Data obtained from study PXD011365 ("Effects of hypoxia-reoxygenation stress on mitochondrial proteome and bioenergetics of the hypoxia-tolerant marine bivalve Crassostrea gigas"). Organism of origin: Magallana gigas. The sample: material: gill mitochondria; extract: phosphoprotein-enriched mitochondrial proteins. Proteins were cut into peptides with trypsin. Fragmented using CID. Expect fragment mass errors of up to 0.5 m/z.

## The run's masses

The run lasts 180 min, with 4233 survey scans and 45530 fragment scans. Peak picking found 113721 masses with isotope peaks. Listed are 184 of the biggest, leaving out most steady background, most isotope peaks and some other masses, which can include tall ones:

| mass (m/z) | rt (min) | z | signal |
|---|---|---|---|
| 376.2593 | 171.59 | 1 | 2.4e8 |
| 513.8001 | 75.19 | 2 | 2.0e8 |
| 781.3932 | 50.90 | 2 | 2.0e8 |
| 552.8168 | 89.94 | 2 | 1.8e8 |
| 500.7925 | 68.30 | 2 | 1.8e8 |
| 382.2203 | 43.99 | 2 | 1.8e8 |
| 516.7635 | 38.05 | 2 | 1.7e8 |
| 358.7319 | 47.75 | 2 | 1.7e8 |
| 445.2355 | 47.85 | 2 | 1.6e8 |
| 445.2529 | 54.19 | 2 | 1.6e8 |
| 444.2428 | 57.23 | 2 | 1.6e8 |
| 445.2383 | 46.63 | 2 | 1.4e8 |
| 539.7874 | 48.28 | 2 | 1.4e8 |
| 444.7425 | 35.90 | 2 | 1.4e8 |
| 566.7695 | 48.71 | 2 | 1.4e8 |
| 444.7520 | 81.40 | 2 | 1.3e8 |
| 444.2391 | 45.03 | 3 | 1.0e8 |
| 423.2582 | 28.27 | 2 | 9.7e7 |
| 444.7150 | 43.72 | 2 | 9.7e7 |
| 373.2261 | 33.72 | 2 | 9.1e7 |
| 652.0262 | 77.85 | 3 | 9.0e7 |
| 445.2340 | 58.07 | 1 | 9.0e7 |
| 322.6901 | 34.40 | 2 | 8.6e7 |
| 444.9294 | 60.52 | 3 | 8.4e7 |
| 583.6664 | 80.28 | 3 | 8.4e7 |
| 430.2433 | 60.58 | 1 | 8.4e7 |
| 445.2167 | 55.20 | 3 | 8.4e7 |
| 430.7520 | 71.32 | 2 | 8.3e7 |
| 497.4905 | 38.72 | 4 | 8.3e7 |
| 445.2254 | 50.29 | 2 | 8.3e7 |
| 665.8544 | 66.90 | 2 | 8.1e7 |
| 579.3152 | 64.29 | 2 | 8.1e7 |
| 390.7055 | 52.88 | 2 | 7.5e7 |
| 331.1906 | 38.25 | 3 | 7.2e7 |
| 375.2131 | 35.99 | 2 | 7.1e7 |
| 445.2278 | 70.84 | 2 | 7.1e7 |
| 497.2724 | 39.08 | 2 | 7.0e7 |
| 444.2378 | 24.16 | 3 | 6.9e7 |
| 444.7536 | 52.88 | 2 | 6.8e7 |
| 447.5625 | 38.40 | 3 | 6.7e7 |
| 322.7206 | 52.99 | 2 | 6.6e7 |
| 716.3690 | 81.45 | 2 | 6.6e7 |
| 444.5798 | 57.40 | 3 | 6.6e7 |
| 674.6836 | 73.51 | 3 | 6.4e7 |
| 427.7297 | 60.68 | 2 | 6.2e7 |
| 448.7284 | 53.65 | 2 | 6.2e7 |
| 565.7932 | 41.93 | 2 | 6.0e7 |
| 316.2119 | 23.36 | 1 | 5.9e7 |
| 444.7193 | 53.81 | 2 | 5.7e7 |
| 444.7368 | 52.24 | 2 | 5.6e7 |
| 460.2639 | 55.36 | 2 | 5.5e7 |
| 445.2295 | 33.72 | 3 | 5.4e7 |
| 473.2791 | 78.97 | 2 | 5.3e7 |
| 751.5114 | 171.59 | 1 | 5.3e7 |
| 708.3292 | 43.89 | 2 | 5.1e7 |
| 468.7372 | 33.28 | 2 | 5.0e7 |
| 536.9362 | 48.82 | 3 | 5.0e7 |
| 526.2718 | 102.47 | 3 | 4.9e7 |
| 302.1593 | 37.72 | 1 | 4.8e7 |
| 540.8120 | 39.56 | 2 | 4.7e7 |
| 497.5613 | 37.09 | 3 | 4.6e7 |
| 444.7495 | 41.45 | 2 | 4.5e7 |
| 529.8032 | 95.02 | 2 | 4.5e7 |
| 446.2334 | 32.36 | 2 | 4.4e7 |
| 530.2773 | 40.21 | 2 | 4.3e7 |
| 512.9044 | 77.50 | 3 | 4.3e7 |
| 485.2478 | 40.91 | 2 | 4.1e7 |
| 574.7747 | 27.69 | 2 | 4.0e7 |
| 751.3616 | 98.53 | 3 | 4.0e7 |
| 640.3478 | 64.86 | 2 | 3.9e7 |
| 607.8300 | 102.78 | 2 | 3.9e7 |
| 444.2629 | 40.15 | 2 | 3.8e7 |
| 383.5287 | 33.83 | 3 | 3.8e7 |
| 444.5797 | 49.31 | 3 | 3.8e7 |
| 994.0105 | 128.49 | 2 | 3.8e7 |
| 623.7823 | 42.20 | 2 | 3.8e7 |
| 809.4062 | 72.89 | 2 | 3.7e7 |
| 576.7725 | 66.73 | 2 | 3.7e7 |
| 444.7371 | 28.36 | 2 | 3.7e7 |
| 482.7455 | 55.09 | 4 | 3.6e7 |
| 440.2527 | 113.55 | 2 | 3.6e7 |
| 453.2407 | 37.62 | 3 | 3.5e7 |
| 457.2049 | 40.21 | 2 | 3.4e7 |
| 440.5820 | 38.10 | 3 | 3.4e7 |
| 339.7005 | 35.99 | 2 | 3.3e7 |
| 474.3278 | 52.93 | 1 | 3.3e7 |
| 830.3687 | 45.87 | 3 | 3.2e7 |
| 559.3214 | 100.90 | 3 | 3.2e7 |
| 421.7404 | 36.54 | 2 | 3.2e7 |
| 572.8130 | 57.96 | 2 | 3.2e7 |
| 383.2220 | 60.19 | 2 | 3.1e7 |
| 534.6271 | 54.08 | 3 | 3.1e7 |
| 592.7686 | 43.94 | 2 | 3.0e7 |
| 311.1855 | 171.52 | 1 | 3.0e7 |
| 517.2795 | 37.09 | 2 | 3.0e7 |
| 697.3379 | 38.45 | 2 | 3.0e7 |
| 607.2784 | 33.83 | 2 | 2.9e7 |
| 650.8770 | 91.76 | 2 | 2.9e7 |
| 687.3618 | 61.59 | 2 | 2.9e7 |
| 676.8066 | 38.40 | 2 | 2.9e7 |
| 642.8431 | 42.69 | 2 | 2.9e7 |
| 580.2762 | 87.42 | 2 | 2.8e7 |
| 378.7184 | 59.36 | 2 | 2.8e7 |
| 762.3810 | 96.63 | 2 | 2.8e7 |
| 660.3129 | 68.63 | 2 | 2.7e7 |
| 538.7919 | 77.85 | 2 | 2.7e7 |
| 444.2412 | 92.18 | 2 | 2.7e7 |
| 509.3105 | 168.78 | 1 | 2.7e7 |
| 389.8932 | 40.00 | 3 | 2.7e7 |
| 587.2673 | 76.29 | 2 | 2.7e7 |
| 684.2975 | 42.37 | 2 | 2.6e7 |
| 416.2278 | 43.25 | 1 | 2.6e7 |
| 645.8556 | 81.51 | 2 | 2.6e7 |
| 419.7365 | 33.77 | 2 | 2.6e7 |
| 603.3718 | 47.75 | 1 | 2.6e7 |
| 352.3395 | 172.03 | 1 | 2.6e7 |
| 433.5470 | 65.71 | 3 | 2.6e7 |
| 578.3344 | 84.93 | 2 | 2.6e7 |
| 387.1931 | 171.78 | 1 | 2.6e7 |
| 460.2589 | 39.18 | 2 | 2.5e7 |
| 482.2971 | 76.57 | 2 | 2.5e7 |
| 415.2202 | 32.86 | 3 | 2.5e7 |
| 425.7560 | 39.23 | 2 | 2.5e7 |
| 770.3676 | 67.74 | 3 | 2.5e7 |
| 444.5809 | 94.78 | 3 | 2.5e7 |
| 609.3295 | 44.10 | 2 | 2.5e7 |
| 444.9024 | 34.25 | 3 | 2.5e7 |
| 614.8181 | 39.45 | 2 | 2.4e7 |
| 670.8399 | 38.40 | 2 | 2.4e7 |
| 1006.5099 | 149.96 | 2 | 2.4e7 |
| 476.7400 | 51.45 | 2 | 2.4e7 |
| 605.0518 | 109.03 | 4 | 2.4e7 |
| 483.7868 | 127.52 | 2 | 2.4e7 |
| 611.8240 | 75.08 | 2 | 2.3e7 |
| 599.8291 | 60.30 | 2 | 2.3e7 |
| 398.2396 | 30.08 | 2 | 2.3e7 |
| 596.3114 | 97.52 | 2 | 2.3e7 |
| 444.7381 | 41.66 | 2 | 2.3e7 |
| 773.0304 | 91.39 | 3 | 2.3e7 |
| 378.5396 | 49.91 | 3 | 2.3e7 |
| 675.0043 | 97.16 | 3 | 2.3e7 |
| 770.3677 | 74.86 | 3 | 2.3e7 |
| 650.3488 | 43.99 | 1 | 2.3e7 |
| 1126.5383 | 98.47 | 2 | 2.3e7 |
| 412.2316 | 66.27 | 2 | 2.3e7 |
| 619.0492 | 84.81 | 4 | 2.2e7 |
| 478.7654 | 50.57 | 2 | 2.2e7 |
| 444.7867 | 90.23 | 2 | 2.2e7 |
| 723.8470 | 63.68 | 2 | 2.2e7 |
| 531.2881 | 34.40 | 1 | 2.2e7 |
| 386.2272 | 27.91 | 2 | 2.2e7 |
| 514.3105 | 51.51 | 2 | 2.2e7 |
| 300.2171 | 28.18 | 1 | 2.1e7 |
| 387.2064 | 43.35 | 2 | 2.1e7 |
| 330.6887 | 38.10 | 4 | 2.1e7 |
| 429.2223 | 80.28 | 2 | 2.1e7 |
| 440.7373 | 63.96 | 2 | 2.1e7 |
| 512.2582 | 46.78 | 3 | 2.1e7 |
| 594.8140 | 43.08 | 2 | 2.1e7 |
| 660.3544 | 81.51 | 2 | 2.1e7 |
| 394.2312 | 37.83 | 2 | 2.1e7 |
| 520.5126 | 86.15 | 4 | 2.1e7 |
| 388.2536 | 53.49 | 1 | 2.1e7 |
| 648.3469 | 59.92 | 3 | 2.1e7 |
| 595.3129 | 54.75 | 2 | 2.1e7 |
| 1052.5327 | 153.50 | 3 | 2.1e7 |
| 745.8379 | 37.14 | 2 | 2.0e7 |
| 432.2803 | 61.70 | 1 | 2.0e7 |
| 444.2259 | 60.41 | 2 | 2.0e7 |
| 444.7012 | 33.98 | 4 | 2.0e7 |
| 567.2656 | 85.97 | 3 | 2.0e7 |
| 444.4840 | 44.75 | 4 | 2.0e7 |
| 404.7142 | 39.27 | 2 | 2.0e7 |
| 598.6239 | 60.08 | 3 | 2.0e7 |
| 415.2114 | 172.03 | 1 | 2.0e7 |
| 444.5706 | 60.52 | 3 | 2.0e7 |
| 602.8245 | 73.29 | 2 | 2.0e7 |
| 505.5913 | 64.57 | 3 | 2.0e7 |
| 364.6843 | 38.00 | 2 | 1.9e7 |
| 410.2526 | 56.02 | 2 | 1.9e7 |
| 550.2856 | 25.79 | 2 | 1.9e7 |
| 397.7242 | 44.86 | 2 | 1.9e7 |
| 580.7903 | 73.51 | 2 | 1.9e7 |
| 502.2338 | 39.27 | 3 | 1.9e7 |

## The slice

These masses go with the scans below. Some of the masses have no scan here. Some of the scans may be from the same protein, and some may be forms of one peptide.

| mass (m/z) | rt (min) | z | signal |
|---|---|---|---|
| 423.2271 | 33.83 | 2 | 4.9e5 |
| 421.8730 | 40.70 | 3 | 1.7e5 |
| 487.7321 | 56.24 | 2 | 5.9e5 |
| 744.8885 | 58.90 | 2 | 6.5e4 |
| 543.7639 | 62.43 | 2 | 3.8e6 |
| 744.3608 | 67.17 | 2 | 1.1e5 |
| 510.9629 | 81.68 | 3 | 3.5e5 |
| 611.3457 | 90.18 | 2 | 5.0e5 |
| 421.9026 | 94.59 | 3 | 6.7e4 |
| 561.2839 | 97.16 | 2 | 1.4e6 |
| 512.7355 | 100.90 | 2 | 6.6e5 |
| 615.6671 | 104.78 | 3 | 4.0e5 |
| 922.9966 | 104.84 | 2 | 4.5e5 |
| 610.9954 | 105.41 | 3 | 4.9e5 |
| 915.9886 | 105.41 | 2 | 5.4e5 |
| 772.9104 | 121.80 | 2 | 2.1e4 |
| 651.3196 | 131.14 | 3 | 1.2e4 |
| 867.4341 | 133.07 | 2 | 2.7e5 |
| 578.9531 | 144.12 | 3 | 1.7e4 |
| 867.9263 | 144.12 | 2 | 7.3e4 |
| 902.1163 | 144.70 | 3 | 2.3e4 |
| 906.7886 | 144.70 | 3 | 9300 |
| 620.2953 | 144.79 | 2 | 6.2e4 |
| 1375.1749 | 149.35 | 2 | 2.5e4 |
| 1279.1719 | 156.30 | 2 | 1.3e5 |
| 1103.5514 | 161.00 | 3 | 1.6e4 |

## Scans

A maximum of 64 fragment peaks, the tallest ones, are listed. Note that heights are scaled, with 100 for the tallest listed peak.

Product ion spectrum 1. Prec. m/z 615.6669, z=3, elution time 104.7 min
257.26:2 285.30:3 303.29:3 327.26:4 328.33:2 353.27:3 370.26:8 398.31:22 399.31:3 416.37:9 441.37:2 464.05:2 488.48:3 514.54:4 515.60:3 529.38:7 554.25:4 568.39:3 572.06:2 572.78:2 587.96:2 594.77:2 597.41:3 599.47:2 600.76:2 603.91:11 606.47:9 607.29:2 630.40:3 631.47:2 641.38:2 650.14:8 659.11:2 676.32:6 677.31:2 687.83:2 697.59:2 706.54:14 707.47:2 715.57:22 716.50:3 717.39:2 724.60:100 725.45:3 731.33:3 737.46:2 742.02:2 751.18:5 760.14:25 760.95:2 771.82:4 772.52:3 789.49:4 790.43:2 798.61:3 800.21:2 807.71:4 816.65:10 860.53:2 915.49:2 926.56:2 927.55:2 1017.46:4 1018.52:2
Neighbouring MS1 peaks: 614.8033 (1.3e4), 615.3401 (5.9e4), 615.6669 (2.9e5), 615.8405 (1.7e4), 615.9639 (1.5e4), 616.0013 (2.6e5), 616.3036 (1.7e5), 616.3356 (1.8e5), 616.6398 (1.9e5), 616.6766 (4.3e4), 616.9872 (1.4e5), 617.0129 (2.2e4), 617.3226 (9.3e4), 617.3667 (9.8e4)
Annotation: none
Top candidate: unknown

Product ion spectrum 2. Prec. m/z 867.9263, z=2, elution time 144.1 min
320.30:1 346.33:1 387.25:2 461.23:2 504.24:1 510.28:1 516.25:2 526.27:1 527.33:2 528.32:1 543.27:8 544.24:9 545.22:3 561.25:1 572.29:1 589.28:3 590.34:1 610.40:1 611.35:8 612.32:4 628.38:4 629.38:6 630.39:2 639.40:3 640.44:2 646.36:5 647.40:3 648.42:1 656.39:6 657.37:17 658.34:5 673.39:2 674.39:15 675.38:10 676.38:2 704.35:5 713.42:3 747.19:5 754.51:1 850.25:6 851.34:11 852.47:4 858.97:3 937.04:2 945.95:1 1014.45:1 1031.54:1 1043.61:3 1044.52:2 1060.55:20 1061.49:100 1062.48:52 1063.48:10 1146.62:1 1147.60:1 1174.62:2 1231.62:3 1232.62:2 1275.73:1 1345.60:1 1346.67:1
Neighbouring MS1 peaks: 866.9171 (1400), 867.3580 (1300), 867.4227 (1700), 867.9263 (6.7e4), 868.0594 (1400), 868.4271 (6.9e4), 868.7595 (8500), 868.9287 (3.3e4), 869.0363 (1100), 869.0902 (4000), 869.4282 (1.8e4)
Annotation: 461.23 -> y4 | 589.28 -> y5 +Q | 704.35 -> y6 +D | 851.34 -> y7 +F | 1061.49 -> y9 +PI | 1231.62 -> y11 +GI | 674.39 -> b6 | 1031.54 -> b9 +PIF | 1146.62 -> b10 +D | 1043.61 -> y9-H2O | 543.27 -> b5-H2O | 544.24 -> b5-NH3 | 656.39 -> b6-H2O | 657.37 -> b6-NH3 | 646.36 -> a6 | 858.97 -> precursor-H2O++ | 545.22 -> b5-NH3 M+1 | 590.34 -> y5 M+1 | 658.34 -> b6-NH3 M+1 | 852.47 -> y7 M+1 | 1062.48 -> y9 M+1 | 1232.62 -> y11 M+1
Top candidate: ELFNGIPIFDQN(deam)GNR
Reliability: 90%
Next best: ELFNGIPIFDQNGN(deam)R (5%)
Too few site-determining ions to place the modification firmly.
Protein: Sidoreflexin (A0A8W8IXI8, Magallana gigas)

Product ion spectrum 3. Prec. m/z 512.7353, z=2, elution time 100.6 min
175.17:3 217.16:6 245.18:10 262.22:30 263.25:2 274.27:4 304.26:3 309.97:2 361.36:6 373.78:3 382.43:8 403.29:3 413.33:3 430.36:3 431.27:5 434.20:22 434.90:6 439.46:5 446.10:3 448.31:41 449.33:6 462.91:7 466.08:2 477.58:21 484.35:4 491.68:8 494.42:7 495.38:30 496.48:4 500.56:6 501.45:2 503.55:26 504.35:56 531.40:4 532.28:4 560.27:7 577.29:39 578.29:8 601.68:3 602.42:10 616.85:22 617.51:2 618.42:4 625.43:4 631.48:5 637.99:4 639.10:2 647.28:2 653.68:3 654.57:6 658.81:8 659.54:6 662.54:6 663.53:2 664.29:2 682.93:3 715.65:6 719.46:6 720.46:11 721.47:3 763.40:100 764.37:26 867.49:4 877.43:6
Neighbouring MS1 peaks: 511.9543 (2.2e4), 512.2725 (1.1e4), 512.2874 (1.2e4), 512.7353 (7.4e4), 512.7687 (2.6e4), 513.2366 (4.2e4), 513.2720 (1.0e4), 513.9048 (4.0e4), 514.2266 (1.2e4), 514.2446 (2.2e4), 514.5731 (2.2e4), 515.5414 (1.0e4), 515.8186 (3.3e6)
Annotation: 175.17 -> y1 +R | 361.36 -> y2 +W | 448.31 -> y3 +S | 577.29 -> y4 +E | 763.40 -> y5 +W | 382.43 -> y5++ | 877.43 -> y6 +N | 262.22 -> b2 +FN | 664.29 -> b5 +WES | 245.18 -> b2-NH3 | 647.28 -> b5-NH3 | 503.55 -> precursor-H2O++ | 449.33 -> y3 M+1 | 578.29 -> y4 M+1 | 764.37 -> y5 M+1
Top candidate: FNWESWR
Reliability: 99%
Protein: Methyltransferase FkbM domain-containing protein (A0A8W8MVG8, Magallana gigas)

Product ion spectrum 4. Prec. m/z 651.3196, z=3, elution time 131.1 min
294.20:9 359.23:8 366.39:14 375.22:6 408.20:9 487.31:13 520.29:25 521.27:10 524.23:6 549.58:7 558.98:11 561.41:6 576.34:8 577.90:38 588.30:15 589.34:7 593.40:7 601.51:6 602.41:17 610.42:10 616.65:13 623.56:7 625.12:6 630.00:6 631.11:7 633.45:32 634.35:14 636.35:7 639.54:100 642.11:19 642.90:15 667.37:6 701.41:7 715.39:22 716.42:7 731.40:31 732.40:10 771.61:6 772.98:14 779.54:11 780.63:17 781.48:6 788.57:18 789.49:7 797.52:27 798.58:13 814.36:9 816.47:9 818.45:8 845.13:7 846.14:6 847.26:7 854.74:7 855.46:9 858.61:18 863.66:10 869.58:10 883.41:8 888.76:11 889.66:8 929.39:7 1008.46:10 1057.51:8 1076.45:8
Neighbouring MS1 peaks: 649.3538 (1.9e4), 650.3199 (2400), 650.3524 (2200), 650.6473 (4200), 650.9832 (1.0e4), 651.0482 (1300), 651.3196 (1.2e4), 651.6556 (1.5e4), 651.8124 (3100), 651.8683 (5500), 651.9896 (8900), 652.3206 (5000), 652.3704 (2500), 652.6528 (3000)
Annotation: 294.20 -> y2 +M(ox)K | 408.20 -> y3 +N | 731.40 -> y6 +PLI | 366.39 -> y6++ | 818.45 -> y7 +S | 561.41 -> y10++ +DTS | 797.52 -> y14++ | 359.23 -> b3 +MNI | 524.23 -> b9++ | 772.98 -> b14++ | 788.57 -> y14-H2O++ | 814.36 -> b7-NH3 | 929.39 -> b8-NH3 | 558.98 -> b10-H2O++ | 602.41 -> b11-H2O++ | 732.40 -> y6 M+1
Top candidate: MNIPFDLDTSSPLINM(ox)K
Reliability: 99%
Protein: Propionyl-CoA carboxylase alpha chain, mitochondrial (A0A8W8IXM5, Magallana gigas)

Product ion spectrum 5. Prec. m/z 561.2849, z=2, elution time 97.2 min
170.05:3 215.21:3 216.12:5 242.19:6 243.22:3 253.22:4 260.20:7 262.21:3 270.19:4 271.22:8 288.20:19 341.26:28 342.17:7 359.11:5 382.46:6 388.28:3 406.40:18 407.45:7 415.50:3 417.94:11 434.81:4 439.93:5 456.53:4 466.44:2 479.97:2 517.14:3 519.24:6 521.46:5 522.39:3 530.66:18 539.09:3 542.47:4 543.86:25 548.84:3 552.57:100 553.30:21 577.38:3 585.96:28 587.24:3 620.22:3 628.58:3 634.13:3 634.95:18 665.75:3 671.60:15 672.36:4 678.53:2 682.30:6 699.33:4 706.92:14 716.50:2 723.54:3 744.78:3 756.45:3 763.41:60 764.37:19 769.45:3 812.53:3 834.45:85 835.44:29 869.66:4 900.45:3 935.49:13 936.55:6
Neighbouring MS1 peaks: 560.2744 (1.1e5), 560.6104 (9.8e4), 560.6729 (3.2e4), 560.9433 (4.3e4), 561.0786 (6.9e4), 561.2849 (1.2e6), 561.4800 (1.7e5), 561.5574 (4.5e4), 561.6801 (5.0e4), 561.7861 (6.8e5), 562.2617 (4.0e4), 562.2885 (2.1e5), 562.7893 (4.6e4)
Annotation: 262.21 -> y2 +DK | 406.40 -> y4 +GS | 519.24 -> y5 +L | 763.41 -> y7 +PF | 834.45 -> y8 +A | 417.94 -> y8++ | 935.49 -> y9 +T | 288.20 -> b2 +WT | 359.11 -> b3 +A | 716.50 -> b6 +PFL | 388.28 -> y4-H2O | 270.19 -> b2-H2O | 341.26 -> b3-H2O | 552.57 -> precursor-H2O++ | 407.45 -> y4 M+1 | 764.37 -> y7 M+1 | 835.44 -> y8 M+1 | 936.55 -> y9 M+1
Top candidate: WTAPFLGSDK
Reliability: 99%
Protein: Saccharopine dehydrogenase NADP binding domain-containing protein (A0A8W8IFC2, Magallana gigas)

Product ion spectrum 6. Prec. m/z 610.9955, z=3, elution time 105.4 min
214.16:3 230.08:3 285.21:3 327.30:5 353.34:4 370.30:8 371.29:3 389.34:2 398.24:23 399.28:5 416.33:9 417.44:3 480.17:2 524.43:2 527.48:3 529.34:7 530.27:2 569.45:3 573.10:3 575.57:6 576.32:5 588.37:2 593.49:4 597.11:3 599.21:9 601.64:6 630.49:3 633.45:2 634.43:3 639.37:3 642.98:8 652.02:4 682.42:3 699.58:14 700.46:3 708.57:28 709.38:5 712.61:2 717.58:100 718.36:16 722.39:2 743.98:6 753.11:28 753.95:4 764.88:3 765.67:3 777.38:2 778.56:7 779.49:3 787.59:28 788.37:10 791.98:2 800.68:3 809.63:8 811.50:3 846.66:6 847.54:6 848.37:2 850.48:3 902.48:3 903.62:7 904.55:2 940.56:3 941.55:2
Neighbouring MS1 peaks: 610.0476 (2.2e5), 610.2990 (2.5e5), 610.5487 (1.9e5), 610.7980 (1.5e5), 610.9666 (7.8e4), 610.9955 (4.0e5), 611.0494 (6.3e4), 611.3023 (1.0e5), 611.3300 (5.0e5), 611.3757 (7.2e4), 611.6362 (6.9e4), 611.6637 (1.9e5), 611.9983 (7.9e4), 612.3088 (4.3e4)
Annotation: 416.33 -> y3 +LQR | 529.34 -> y4 +L | 630.49 -> y5 +T | 846.66 -> y7 +DT | 717.58 -> y13++ | 753.11 -> y14++ +A | 809.63 -> y15++ +L | 214.16 -> b3 +GGV | 327.30 -> b4 +L | 398.24 -> b5 +A | 639.37 -> b8 +PGS | 642.98 -> b14-H2O++ | 699.58 -> b15-H2O++ | 370.30 -> a5 | 708.57 -> b15++ or y13-H2O++ | 417.44 -> y3 M+1 | 530.27 -> y4 M+1
Top candidate: GGVLAPGSAFQDTTLLQR
Reliability: 90%
Protein: Saccharopine dehydrogenase NADP binding domain-containing protein (A0A8W8IFC2, Magallana gigas)

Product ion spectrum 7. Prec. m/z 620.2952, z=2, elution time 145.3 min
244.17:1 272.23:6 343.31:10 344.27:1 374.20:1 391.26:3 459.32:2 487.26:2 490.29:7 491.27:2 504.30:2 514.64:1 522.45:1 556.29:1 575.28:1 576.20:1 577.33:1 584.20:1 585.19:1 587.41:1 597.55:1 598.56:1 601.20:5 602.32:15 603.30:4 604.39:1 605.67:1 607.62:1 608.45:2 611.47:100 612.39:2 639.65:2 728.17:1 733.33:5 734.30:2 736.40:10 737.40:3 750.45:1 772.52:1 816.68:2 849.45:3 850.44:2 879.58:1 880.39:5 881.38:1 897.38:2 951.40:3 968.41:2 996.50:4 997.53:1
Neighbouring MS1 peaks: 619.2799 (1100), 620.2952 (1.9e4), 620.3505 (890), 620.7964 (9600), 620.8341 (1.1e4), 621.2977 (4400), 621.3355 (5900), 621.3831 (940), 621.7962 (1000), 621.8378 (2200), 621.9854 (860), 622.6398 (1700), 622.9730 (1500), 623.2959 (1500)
Annotation: 272.23 -> y2 +PR | 343.31 -> y3 +A | 490.29 -> y4 +F | 736.40 -> y6 +DM | 849.45 -> y7 +L | 996.50 -> y8 +F | 391.26 -> b3 +QDF | 897.38 -> b7 | 968.41 -> b8 +A | 487.26 -> b4-NH3 | 601.20 -> b5-H2O | 602.32 -> b5-NH3 | 733.33 -> b6-NH3 | 880.39 -> b7-NH3 | 951.40 -> b8-NH3 | 611.47 -> precursor-H2O++ | 491.27 -> y4 M+1 | 734.30 -> b6-NH3 M+1 | 737.40 -> y6 M+1 | 850.44 -> y7 M+1 | 881.38 -> b7-NH3 M+1 | 997.53 -> y8 M+1
Top candidate: QDFLDMFAPR
Reliability: 99%
Protein: Paxillin (CGI_10022346, K1QUU3, Magallana gigas)

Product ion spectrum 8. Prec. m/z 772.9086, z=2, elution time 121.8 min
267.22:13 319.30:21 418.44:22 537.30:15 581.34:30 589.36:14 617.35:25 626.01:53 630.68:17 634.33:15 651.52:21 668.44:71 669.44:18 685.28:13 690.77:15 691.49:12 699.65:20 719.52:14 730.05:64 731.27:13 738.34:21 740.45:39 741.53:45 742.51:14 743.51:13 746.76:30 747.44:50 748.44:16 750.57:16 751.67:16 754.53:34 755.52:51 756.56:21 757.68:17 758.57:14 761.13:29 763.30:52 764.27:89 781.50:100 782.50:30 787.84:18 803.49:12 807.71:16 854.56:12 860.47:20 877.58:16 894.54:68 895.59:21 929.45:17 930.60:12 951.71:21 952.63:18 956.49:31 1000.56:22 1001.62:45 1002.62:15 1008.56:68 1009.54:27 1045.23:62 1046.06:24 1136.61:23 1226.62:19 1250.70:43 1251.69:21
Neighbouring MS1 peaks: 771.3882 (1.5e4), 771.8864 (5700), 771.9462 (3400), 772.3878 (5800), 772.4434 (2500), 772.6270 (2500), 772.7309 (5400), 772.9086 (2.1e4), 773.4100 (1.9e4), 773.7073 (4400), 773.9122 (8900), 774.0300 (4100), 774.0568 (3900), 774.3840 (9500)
Annotation: 319.30 -> y3 +TAK | 581.34 -> y5 +YV | 668.44 -> y6 +S | 781.50 -> y7 +L | 894.54 -> y8 +I | 1008.56 -> y9 +N | 1136.61 -> y10 +Q | 1250.70 -> y11 +N | 626.01 -> y11++ | 699.65 -> y12++ +F | 537.30 -> b4 | 1226.62 -> b10 | 634.33 -> b5-NH3 | 860.47 -> b7-NH3 | 267.22 -> a2 | 877.58 -> b7 or y8-NH3 | 669.44 -> y6 M+1 | 782.50 -> y7 M+1 | 895.59 -> y8 M+1 | 1009.54 -> y9 M+1 | 1251.69 -> y11 M+1
Top candidate: FFNQNILSYVTAK
Reliability: 99%
Protein: glutathione transferase (A0A8W8M0E9, Magallana gigas)

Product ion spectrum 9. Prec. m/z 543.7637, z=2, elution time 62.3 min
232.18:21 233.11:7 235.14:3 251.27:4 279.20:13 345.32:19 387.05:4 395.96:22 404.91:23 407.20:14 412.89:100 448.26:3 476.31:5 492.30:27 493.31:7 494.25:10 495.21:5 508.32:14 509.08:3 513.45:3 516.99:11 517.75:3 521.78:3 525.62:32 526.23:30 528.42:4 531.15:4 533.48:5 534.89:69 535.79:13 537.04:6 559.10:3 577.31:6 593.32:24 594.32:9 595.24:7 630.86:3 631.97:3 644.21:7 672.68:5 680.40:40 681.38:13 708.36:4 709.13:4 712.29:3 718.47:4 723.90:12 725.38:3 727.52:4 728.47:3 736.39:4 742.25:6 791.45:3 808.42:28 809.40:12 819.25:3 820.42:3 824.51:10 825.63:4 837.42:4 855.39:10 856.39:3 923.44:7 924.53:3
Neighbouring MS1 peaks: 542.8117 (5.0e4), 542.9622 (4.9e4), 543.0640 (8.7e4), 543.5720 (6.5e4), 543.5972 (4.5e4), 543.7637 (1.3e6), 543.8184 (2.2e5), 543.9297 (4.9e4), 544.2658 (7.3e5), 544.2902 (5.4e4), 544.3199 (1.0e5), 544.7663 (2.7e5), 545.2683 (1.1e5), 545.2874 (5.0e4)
Annotation: 232.18 -> y2 +GR | 345.32 -> y3 +I | 492.30 -> y4 +F | 593.32 -> y5 +T | 680.40 -> y6 +S | 808.42 -> y7 +Q | 404.91 -> y7++ | 923.44 -> y8 +D | 279.20 -> b2 +YD | 407.20 -> b3 +Q | 494.25 -> b4 +S | 742.25 -> b6 +TF | 855.39 -> b7 +I | 791.45 -> y7-NH3 | 395.96 -> y7-H2O++ | 577.31 -> b5-H2O | 725.38 -> b6-NH3 | 837.42 -> b7-H2O | 534.89 -> precursor-H2O++ | 493.31 -> y4 M+1 | 594.32 -> y5 M+1 | 681.38 -> y6 M+1 | 809.40 -> y7 M+1 | 856.39 -> b7 M+1 | 924.53 -> y8 M+1
Top candidate: YDQSTFIGR
Reliability: 99%
Protein: Sidoreflexin (A0A8W8IXI8, Magallana gigas)

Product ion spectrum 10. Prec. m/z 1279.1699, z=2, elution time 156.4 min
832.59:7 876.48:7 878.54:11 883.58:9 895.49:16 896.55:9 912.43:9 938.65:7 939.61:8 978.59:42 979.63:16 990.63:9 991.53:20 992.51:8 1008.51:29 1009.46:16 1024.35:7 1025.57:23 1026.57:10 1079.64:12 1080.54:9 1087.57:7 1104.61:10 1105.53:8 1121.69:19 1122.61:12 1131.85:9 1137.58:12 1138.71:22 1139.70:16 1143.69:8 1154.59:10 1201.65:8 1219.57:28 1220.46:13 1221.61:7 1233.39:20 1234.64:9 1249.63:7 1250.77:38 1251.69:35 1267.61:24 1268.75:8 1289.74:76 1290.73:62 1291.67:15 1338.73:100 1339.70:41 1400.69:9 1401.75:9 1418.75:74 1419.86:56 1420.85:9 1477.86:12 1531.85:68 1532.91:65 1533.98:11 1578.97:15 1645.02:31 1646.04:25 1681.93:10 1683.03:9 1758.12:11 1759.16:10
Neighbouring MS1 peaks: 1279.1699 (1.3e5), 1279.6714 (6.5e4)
Annotation: 978.59 -> y8 | 1079.64 -> y9 +T | 1289.74 -> y11 +PL | 1418.75 -> y12 +E | 1531.85 -> y13 +L | 1645.02 -> y14 +I | 1758.12 -> y15 +L | 912.43 -> b7 | 1025.57 -> b8 +I | 1138.71 -> b9 +L | 1267.61 -> b10 +E | 1477.86 -> b12 +PL | 1578.97 -> b13 +T | 895.49 -> b7-NH3 | 1008.51 -> b8-NH3 | 1121.69 -> b9-NH3 | 1249.63 -> b10-H2O | 896.55 -> b7-NH3 M+1 | 979.63 -> y8 M+1 | 1009.46 -> b8-NH3 M+1 | 1026.57 -> b8 M+1 | 1080.54 -> y9 M+1 | 1122.61 -> b9-NH3 M+1 | 1139.70 -> b9 M+1 | 1268.75 -> b10 M+1 | 1290.73 -> y11 M+1 | 1419.86 -> y12 M+1 | 1532.91 -> y13 M+1 | 1646.04 -> y14 M+1 | 1759.16 -> y15 M+1
Top candidate: LYNMNYLILEPLTPYTDILEK picked at isotope +1
Reliability: 90%
Protein: Methyltransferase FkbM domain-containing protein (A0A8W8MVG8, Magallana gigas)

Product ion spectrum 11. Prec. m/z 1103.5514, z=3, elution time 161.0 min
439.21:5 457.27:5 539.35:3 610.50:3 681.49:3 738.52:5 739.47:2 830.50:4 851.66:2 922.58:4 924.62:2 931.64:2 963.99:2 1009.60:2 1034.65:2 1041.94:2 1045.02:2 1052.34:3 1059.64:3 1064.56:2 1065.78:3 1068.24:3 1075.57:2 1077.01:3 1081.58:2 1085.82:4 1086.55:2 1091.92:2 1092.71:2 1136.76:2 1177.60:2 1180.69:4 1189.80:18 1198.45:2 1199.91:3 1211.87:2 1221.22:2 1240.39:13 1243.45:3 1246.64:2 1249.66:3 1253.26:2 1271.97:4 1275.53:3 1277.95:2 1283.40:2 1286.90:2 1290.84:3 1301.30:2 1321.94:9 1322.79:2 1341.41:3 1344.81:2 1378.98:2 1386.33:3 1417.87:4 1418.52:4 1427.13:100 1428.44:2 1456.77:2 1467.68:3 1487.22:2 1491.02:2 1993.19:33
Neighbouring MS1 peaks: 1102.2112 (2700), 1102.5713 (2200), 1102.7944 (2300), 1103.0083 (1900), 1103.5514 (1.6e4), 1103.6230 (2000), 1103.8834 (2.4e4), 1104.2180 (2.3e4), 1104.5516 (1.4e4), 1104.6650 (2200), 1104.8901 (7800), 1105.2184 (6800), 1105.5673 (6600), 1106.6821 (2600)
Annotation: 539.35 -> y5 | 610.50 -> y6 +A | 681.49 -> y7 +A | 738.52 -> y8 +G | 851.66 -> y9 +L | 922.58 -> y10 +A | 1009.60 -> y11 +S | 1189.80 -> y25++ | 1240.39 -> y26++ +T | 1321.94 -> y27++ +Y | 1427.13 -> y29++ +PI | 1491.02 -> y30++ +Q | 457.27 -> b4 | 830.50 -> b7 +PIY | 931.64 -> b8 +T | 1077.01 -> b21++ | 1180.69 -> y25-H2O++ | 1417.87 -> y29-H2O++ | 439.21 -> b4-H2O | 1341.41 -> b27-H2O++ | 739.47 -> y8 M+1
Top candidate: (ac)-ANTQPIYTPFFGSMGATAAIAFSALGAAYGTAK
Reliability: 90%
Protein: V-type proton ATPase proteolipid subunit (A0A8W8LB40, Magallana gigas)

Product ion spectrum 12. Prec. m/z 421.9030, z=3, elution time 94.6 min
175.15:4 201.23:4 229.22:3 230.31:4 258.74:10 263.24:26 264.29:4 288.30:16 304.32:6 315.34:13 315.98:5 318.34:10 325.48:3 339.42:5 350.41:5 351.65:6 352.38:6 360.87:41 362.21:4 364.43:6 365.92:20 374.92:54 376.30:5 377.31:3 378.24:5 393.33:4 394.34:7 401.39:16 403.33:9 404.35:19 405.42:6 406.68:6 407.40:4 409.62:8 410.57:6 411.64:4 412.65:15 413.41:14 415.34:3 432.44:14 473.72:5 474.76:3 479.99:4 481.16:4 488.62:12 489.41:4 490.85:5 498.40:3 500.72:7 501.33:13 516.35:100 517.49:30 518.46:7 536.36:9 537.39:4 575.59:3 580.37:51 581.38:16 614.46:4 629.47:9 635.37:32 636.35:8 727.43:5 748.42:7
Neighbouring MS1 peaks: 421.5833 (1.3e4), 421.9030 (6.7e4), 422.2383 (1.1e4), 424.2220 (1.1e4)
Annotation: none
Top candidate: not identified

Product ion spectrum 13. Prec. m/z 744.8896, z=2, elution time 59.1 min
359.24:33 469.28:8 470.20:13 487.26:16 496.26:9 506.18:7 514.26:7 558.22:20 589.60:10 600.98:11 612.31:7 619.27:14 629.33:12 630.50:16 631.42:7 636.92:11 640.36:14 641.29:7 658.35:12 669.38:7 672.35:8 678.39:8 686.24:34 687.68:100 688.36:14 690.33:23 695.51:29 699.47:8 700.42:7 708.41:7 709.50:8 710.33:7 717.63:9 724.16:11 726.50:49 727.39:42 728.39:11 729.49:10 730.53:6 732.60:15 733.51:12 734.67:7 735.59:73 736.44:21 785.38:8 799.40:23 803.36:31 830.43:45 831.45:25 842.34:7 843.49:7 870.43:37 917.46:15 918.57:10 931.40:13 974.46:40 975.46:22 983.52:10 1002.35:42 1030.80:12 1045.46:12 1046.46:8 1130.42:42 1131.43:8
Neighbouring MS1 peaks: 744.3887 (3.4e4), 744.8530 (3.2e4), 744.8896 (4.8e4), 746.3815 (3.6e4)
Annotation: none
Top candidate: unassigned

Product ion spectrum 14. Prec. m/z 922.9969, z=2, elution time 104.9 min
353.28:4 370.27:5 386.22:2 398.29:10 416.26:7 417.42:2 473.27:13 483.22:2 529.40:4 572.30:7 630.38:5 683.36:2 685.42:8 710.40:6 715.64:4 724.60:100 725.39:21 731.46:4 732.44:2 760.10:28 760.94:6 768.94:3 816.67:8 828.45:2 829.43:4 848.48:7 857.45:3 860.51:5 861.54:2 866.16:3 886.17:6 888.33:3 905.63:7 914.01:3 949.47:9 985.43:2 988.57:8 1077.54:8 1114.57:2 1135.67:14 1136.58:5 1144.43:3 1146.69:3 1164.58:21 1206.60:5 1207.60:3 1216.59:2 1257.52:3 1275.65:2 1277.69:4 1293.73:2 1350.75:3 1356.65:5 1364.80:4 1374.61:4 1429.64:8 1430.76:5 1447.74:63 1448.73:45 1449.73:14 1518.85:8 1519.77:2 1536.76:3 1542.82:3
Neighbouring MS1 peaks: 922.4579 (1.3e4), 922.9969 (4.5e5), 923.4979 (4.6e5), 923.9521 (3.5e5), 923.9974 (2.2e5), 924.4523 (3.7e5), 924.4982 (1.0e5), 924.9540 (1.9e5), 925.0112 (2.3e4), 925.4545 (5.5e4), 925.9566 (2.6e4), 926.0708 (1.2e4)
Annotation: none
Top candidate: no confident match

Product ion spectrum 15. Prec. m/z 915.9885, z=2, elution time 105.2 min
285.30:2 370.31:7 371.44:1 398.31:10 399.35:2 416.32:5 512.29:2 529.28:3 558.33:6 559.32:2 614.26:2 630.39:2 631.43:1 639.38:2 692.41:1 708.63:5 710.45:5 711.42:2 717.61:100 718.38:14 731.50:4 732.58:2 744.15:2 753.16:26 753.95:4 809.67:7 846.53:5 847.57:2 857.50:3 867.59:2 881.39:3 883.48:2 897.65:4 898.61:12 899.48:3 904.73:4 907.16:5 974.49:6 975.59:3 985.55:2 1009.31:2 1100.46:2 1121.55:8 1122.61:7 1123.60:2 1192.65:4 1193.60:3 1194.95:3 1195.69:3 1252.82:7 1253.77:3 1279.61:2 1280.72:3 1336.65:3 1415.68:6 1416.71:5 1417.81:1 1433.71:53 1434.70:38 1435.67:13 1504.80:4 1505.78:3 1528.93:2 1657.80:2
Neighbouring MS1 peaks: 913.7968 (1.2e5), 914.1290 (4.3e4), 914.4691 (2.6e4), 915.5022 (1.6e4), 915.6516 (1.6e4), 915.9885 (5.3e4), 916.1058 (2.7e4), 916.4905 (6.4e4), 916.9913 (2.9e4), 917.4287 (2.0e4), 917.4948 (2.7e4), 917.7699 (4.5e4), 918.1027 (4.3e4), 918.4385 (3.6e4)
The same neutral mass as scan 6, at another charge and at about the same time. Recurring here: that scan's b8, y3, y4, y5, y7, y13++, y14++ and y15++.
Annotation: 416.32 -> y3 +LQR | 529.28 -> y4 +L | 630.39 -> y5 +T | 731.50 -> y6 +T | 846.53 -> y7 +D | 974.49 -> y8 +Q | 1121.55 -> y9 +F | 1192.65 -> y10 +A | 1279.61 -> y11 +S | 1336.65 -> y12 +G | 1433.71 -> y13 +P | 717.61 -> y13++ | 1504.80 -> y14 +A | 753.16 -> y14++ | 809.67 -> y15++ +L | 398.31 -> b5 | 639.38 -> b8 +PGS | 710.45 -> b9 +A | 857.50 -> b10 +F | 985.55 -> b11 +Q | 1100.46 -> b12 +D | 692.41 -> b9-H2O | 370.31 -> a5 | 907.16 -> precursor-H2O++ | 711.42 -> b9 M+1 | 732.58 -> y6 M+1 | 847.57 -> y7 M+1 | 975.59 -> y8 M+1 | 1122.61 -> y9 M+1 | 1193.60 -> y10 M+1 | 1434.70 -> y13 M+1 | 1505.78 -> y14 M+1
Top candidate: GGVLAPGSAFQDTTLLQR
Reliability: 99%
Protein: Saccharopine dehydrogenase NADP binding domain-containing protein (A0A8W8IFC2, Magallana gigas)

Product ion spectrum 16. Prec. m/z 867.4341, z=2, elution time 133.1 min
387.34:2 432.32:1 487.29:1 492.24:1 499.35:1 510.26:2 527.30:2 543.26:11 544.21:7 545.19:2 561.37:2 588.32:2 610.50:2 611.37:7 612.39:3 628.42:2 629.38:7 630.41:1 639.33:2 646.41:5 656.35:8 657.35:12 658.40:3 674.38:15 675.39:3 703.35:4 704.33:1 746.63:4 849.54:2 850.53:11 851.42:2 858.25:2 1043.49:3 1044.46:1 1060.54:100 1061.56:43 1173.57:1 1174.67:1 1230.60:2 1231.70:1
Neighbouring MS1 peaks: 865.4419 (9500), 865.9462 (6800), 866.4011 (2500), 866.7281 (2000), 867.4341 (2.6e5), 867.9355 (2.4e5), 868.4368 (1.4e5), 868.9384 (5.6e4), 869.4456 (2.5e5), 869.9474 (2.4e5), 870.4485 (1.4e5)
Annotation: 588.32 -> y5 | 703.35 -> y6 +D | 850.53 -> y7 +F | 1060.54 -> y9 +PI | 1230.60 -> y11 +GI | 746.63 -> y13++ +FN | 674.38 -> b6 | 1043.49 -> y9-NH3 | 487.29 -> b4-NH3 | 543.26 -> b5-H2O | 656.35 -> b6-H2O | 657.35 -> b6-NH3 | 646.41 -> a6 | 658.40 -> b6-NH3 M+1 | 675.39 -> b6 M+1 | 704.33 -> y6 M+1 | 851.42 -> y7 M+1 | 1044.46 -> y9-NH3 M+1 | 1061.56 -> y9 M+1 | 1231.70 -> y11 M+1
Top candidate: ELFNGIPIFDQNGNR
Reliability: 99%
Protein: Sidoreflexin (A0A8W8IXI8, Magallana gigas)

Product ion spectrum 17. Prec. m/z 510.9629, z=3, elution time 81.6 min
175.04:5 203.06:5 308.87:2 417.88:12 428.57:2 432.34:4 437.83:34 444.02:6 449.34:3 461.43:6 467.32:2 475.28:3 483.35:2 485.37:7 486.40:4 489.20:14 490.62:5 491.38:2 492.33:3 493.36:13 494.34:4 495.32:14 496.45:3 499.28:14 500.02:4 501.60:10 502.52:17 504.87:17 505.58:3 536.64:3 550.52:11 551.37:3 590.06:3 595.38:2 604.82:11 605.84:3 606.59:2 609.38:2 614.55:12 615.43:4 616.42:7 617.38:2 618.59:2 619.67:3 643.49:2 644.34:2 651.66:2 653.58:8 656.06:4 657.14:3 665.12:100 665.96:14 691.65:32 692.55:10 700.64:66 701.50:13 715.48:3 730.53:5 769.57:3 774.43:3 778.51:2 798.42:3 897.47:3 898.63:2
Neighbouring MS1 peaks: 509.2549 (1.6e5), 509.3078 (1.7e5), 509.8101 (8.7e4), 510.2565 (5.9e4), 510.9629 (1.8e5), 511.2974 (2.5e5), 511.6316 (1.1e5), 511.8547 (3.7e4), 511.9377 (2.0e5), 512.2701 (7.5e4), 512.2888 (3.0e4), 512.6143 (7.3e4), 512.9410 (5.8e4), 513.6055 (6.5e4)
Annotation: 485.37 -> y4 | 616.42 -> y5 +M | 715.48 -> y6 +V | 550.52 -> y10++ | 614.55 -> y11++ +Q | 665.12 -> y12++ +T | 700.64 -> y13++ +A | 203.06 -> b2 +MA | 432.34 -> b4 +TQ | 437.83 -> y12-H2O+++ | 691.65 -> y13-H2O++ | 175.04 -> a2 | 617.38 -> y5 M+1
Top candidate: MATQLTGLVMPIKK
Reliability: 99%
Protein: 60S ribosomal protein L13 (CGI_10022234, K1Q6G5, Magallana gigas)

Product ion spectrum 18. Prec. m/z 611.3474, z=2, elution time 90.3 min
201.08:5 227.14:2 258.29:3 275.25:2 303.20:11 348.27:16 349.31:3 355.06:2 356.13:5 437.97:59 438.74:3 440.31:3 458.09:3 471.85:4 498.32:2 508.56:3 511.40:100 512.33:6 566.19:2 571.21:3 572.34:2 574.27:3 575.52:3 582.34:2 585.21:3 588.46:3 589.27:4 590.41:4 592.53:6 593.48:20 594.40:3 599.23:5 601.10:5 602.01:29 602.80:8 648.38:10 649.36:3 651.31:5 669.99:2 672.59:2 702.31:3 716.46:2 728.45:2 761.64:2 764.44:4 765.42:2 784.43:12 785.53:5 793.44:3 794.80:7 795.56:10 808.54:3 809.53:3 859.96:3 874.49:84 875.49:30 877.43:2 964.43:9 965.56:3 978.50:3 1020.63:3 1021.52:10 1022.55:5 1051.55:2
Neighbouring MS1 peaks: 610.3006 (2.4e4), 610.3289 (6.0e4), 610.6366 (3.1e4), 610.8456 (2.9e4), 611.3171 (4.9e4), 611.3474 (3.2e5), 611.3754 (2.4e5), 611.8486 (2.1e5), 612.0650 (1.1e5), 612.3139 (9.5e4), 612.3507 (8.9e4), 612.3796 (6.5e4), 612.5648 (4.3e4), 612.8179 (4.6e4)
Annotation: 648.38 -> y6 | 874.49 -> y8 +PE | 437.97 -> y8++ | 1021.52 -> y9 +F | 511.40 -> y9++ | 201.08 -> b2 +SL | 348.27 -> b3 +F | 574.27 -> b5 +PE | 784.43 -> b7 +PL | 978.50 -> b9 +PP | 227.14 -> y2-NH3 | 602.01 -> precursor-H2O++ | 649.36 -> y6 M+1 | 785.53 -> b7 M+1 | 875.49 -> y8 M+1 | 1022.55 -> y9 M+1
Top candidate: SLFPEPLPPPK
Reliability: 98%
Protein: Saccharopine dehydrogenase NADP binding domain-containing protein (A0A8W8IFC2, Magallana gigas)

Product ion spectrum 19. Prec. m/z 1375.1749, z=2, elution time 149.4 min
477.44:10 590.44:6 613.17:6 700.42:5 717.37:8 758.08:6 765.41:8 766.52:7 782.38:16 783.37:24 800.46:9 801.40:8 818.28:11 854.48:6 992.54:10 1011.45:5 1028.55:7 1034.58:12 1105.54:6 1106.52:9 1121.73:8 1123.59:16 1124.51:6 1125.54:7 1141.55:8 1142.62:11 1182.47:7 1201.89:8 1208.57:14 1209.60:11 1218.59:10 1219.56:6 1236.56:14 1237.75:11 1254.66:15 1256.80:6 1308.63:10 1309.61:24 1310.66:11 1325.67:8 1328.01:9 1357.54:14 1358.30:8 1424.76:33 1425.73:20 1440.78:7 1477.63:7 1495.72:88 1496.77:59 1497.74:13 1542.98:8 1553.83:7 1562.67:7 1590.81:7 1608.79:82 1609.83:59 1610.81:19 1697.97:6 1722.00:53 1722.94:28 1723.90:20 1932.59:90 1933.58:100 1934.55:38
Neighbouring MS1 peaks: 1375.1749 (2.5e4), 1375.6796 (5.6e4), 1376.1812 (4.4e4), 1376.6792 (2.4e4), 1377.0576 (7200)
Annotation: 477.44 -> y4 | 590.44 -> y5 +L | 1034.58 -> y9 | 1121.73 -> y10 +S | 1208.57 -> y11 +S | 1309.61 -> y12 +T | 1424.76 -> y13 +D | 1495.72 -> y14 +A | 1608.79 -> y15 +I | 1722.00 -> y16 +I | 1125.54 -> y21++ | 717.37 -> b7 | 818.28 -> b8 +T | 1028.55 -> b10 +PI | 1141.55 -> b11 +I | 1254.66 -> b12 +I | 1325.67 -> b13 +A | 1440.78 -> b14 +D | 1477.63 -> y14-H2O | 1590.81 -> y15-H2O | 613.17 -> b6-NH3 | 700.42 -> b7-NH3 | 800.46 -> b8-H2O | 1011.45 -> b10-NH3 | 1123.59 -> b11-H2O | 1236.56 -> b12-H2O | 1308.63 -> b13-NH3 | 1697.97 -> b17-H2O | 1209.60 -> y11 M+1 | 1310.66 -> y12 M+1 | 1425.73 -> y13 M+1 | 1496.77 -> y14 M+1 | 1609.83 -> y15 M+1 | 1722.94 -> y16 M+1
Top candidate: TGNDLESTPIIIADTSSDESLLQMAK
Reliability: 99%
Protein: Saccharopine dehydrogenase NADP binding domain-containing protein (A0A8W8IFC2, Magallana gigas)

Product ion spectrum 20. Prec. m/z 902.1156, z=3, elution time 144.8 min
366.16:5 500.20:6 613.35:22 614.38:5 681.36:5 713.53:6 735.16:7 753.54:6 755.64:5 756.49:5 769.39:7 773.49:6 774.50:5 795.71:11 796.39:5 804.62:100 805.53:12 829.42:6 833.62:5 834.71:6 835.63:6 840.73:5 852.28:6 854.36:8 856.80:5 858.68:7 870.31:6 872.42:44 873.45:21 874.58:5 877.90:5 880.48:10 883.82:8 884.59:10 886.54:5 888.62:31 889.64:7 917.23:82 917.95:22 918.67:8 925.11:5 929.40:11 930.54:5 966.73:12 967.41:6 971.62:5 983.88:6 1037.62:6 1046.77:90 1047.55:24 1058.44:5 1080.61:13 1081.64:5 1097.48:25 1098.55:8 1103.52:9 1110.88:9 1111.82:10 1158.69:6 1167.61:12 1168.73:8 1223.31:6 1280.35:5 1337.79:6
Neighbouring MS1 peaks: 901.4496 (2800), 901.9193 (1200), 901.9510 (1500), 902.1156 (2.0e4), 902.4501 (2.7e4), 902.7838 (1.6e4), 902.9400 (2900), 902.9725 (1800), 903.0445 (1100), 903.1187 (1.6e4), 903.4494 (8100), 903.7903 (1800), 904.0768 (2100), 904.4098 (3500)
Annotation: 1080.61 -> y9 | 1167.61 -> y10 +S | 804.62 -> y14++ | 888.62 -> y16++ +PA | 917.23 -> y17++ +G | 966.73 -> y18++ +V | 1046.77 -> y19++ +C(cam) | 1103.52 -> y20++ +I | 500.20 -> b5 | 613.35 -> b6 +I | 773.49 -> b7 +C(cam) | 872.42 -> b8 +V | 929.40 -> b9 +G | 1097.48 -> b11 +PA | 769.39 -> b15++ | 614.38 -> b6 M+1 | 873.45 -> b8 M+1 | 930.54 -> b9 M+1 | 1081.64 -> y9 M+1 | 1098.55 -> b11 M+1 | 1168.73 -> y10 M+1
Top candidate: LADEAIC(cam)VGPAPTNQSYLNMDAILK
Reliability: 90%
Protein: Propionyl-CoA carboxylase alpha chain, mitochondrial (A0A8W8IXM5, Magallana gigas)

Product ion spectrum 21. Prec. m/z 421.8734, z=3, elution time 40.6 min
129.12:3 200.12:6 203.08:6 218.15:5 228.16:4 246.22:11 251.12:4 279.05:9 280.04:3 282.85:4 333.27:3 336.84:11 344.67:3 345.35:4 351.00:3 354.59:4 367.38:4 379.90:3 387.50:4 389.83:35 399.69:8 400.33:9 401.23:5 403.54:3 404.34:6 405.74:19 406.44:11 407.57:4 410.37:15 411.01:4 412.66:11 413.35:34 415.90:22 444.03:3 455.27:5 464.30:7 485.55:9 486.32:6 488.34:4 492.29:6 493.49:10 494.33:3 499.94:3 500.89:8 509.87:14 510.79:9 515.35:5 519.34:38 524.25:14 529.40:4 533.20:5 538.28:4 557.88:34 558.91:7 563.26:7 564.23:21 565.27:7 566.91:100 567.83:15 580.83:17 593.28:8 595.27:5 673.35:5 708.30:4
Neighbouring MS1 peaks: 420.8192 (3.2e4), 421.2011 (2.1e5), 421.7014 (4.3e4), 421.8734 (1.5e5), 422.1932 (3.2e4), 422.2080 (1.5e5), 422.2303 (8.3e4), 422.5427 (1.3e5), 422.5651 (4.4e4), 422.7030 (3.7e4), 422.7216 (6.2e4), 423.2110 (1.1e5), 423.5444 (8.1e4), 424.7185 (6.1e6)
Annotation: none
Top candidate: unidentified

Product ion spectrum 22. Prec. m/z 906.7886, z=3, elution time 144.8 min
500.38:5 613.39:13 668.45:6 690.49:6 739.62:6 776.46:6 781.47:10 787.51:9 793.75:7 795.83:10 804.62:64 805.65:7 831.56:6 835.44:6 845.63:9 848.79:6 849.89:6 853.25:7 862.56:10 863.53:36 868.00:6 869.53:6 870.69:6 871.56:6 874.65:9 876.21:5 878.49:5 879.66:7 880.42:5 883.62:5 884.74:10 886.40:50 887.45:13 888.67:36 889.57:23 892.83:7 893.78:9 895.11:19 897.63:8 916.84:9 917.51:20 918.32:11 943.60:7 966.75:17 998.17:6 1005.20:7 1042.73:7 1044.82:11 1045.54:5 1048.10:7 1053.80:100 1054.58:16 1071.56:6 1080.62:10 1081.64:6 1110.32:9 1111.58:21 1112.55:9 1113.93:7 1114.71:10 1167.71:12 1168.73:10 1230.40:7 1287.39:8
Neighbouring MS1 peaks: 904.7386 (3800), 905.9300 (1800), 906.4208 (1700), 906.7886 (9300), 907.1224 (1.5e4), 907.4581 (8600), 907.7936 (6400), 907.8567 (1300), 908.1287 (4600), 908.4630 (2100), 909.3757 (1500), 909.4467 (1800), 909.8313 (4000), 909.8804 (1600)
Annotation: 690.49 -> y6 | 917.51 -> y8 +LN | 1080.62 -> y9 +Y | 1167.71 -> y10 +S | 804.62 -> y14++ | 888.67 -> y16++ +PA | 916.84 -> y17++ +G | 966.75 -> y18++ +V | 1053.80 -> y19++ +C(pam) | 1110.32 -> y20++ +I | 500.38 -> b5 | 613.39 -> b6 +I | 886.40 -> b8 +C(pam)V | 943.60 -> b9 +G | 1111.58 -> b11 +PA | 776.46 -> b15++ | 1071.56 -> b20-H2O++ | 787.51 -> b7 or y7-NH3 | 887.45 -> b8 M+1 | 918.32 -> y8 M+1 | 1081.64 -> y9 M+1 | 1112.55 -> b11 M+1 | 1168.73 -> y10 M+1
Top candidate: LADEAIC(pam)VGPAPTNQSYLNMDAILK
Reliability: 40%
Protein: Propionyl-CoA carboxylase alpha chain, mitochondrial (A0A8W8IXM5, Magallana gigas), if the peptide is right

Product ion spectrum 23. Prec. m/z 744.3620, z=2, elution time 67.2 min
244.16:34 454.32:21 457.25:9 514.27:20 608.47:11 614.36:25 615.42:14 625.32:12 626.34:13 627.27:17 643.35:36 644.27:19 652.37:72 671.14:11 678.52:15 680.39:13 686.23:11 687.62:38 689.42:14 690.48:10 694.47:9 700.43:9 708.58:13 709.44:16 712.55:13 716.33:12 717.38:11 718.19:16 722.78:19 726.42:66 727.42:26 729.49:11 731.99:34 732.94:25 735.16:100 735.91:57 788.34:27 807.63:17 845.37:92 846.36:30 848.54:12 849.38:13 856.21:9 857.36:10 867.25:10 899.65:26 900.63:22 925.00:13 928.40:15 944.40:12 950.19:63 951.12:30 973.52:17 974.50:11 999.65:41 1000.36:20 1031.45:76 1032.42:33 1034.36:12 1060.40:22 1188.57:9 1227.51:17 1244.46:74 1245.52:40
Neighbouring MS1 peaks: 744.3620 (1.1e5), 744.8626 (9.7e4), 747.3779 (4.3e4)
Annotation: 454.32 -> y4 | 614.36 -> y5 +C(cam) | 788.34 -> y6 +C(pam) | 845.37 -> y7 +G | 1031.45 -> y8 +W | 652.37 -> y11++ +SGQ | 687.62 -> y12++ +A | 457.25 -> b5 | 643.35 -> b6 +W | 700.43 -> b7 +G | 1034.36 -> b9 +C(pam)C(cam) | 1244.46 -> b11 +PI | 625.32 -> b6-H2O | 626.34 -> b6-NH3 | 857.36 -> b8-NH3 | 1227.51 -> b11-NH3 | 244.16 -> y2 or a3 | 735.16 -> precursor-H2O++ | 644.27 -> b6 M+1 | 846.36 -> y7 M+1 | 1032.42 -> y8 M+1 | 1245.52 -> b11 M+1
Top candidate: LASGQWGC(pam)C(cam)PIPK
Reliability: 75%
Protein: Granulins domain-containing protein (A0A8W8MQI2, Magallana gigas), if the peptide is right

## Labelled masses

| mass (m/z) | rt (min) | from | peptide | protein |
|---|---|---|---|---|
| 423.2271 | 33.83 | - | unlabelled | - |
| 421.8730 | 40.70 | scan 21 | unlabelled | - |
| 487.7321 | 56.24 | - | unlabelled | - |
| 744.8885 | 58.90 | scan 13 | unlabelled | - |
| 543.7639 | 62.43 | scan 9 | YDQSTFIGR | Sidoreflexin (A0A8W8IXI8) |
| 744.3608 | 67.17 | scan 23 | LASGQWGC(pam)C(cam)PIPK (uncertain) | Granulins domain-containing protein (A0A8W8MQI2), if the peptide is right |
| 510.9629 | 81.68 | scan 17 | MATQLTGLVMPIKK | 60S ribosomal protein L13 (K1Q6G5) |
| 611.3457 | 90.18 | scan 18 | SLFPEPLPPPK | Saccharopine dehydrogenase NADP binding domain-containing protein (A0A8W8IFC2) |
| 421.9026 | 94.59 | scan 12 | unlabelled | - |
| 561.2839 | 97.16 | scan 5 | WTAPFLGSDK | Saccharopine dehydrogenase NADP binding domain-containing protein (A0A8W8IFC2) |
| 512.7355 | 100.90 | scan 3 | FNWESWR | Methyltransferase FkbM domain-containing protein (A0A8W8MVG8) |
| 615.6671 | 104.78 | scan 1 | unlabelled | - |
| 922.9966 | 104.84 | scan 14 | unlabelled | - |
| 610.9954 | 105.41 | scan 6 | GGVLAPGSAFQDTTLLQR | Saccharopine dehydrogenase NADP binding domain-containing protein (A0A8W8IFC2) |
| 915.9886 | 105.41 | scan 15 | GGVLAPGSAFQDTTLLQR | Saccharopine dehydrogenase NADP binding domain-containing protein (A0A8W8IFC2) |
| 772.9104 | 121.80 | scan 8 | FFNQNILSYVTAK | glutathione transferase (A0A8W8M0E9) |
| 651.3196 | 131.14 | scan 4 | MNIPFDLDTSSPLINM(ox)K | Propionyl-CoA carboxylase alpha chain, mitochondrial (A0A8W8IXM5) |
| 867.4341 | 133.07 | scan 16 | ELFNGIPIFDQNGNR | Sidoreflexin (A0A8W8IXI8) |
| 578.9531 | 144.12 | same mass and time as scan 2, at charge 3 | ELFNGIPIFDQN(deam)GNR (site uncertain) | Sidoreflexin (A0A8W8IXI8) |
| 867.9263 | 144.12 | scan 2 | ELFNGIPIFDQN(deam)GNR (site uncertain) | Sidoreflexin (A0A8W8IXI8) |
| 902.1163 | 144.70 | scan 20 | LADEAIC(cam)VGPAPTNQSYLNMDAILK | Propionyl-CoA carboxylase alpha chain, mitochondrial (A0A8W8IXM5) |
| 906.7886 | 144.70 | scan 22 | LADEAIC(pam)VGPAPTNQSYLNMDAILK (only a guess) | Propionyl-CoA carboxylase alpha chain, mitochondrial (A0A8W8IXM5), if the peptide is right |
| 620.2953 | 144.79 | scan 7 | QDFLDMFAPR | Paxillin (K1QUU3) |
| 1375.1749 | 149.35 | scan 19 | TGNDLESTPIIIADTSSDESLLQMAK | Saccharopine dehydrogenase NADP binding domain-containing protein (A0A8W8IFC2) |
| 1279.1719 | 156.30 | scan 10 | LYNMNYLILEPLTPYTDILEK picked at isotope +1 | Methyltransferase FkbM domain-containing protein (A0A8W8MVG8) |
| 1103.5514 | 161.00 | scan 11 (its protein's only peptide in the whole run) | (ac)-ANTQPIYTPFFGSMGATAAIAFSALGAAYGTAK | V-type proton ATPase proteolipid subunit (A0A8W8LB40) (rests on one peptide) |

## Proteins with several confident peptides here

- Scans 2, 9 and 16: 2 peptides of Sidoreflexin (A0A8W8IXI8, Magallana gigas). These scans cover residues 37-45 and 221-235 of its 343 residues.
- Scans 3 and 10: 2 peptides of Methyltransferase FkbM domain-containing protein (A0A8W8MVG8, Magallana gigas). These scans cover residues 216-236 and 367-373 of its 378 residues.
- Scans 4 and 20: 2 peptides of Propionyl-CoA carboxylase alpha chain, mitochondrial (A0A8W8IXM5, Magallana gigas). These scans cover residues 98-122 and 583-599 of its 721 residues. Scan 22 may belong here too.
- Scans 5, 6, 15, 18 and 19: 4 peptides of Saccharopine dehydrogenase NADP binding domain-containing protein (A0A8W8IFC2, Magallana gigas). These scans cover residues 58-83, 209-219, 237-246 and 390-407 of its 420 residues.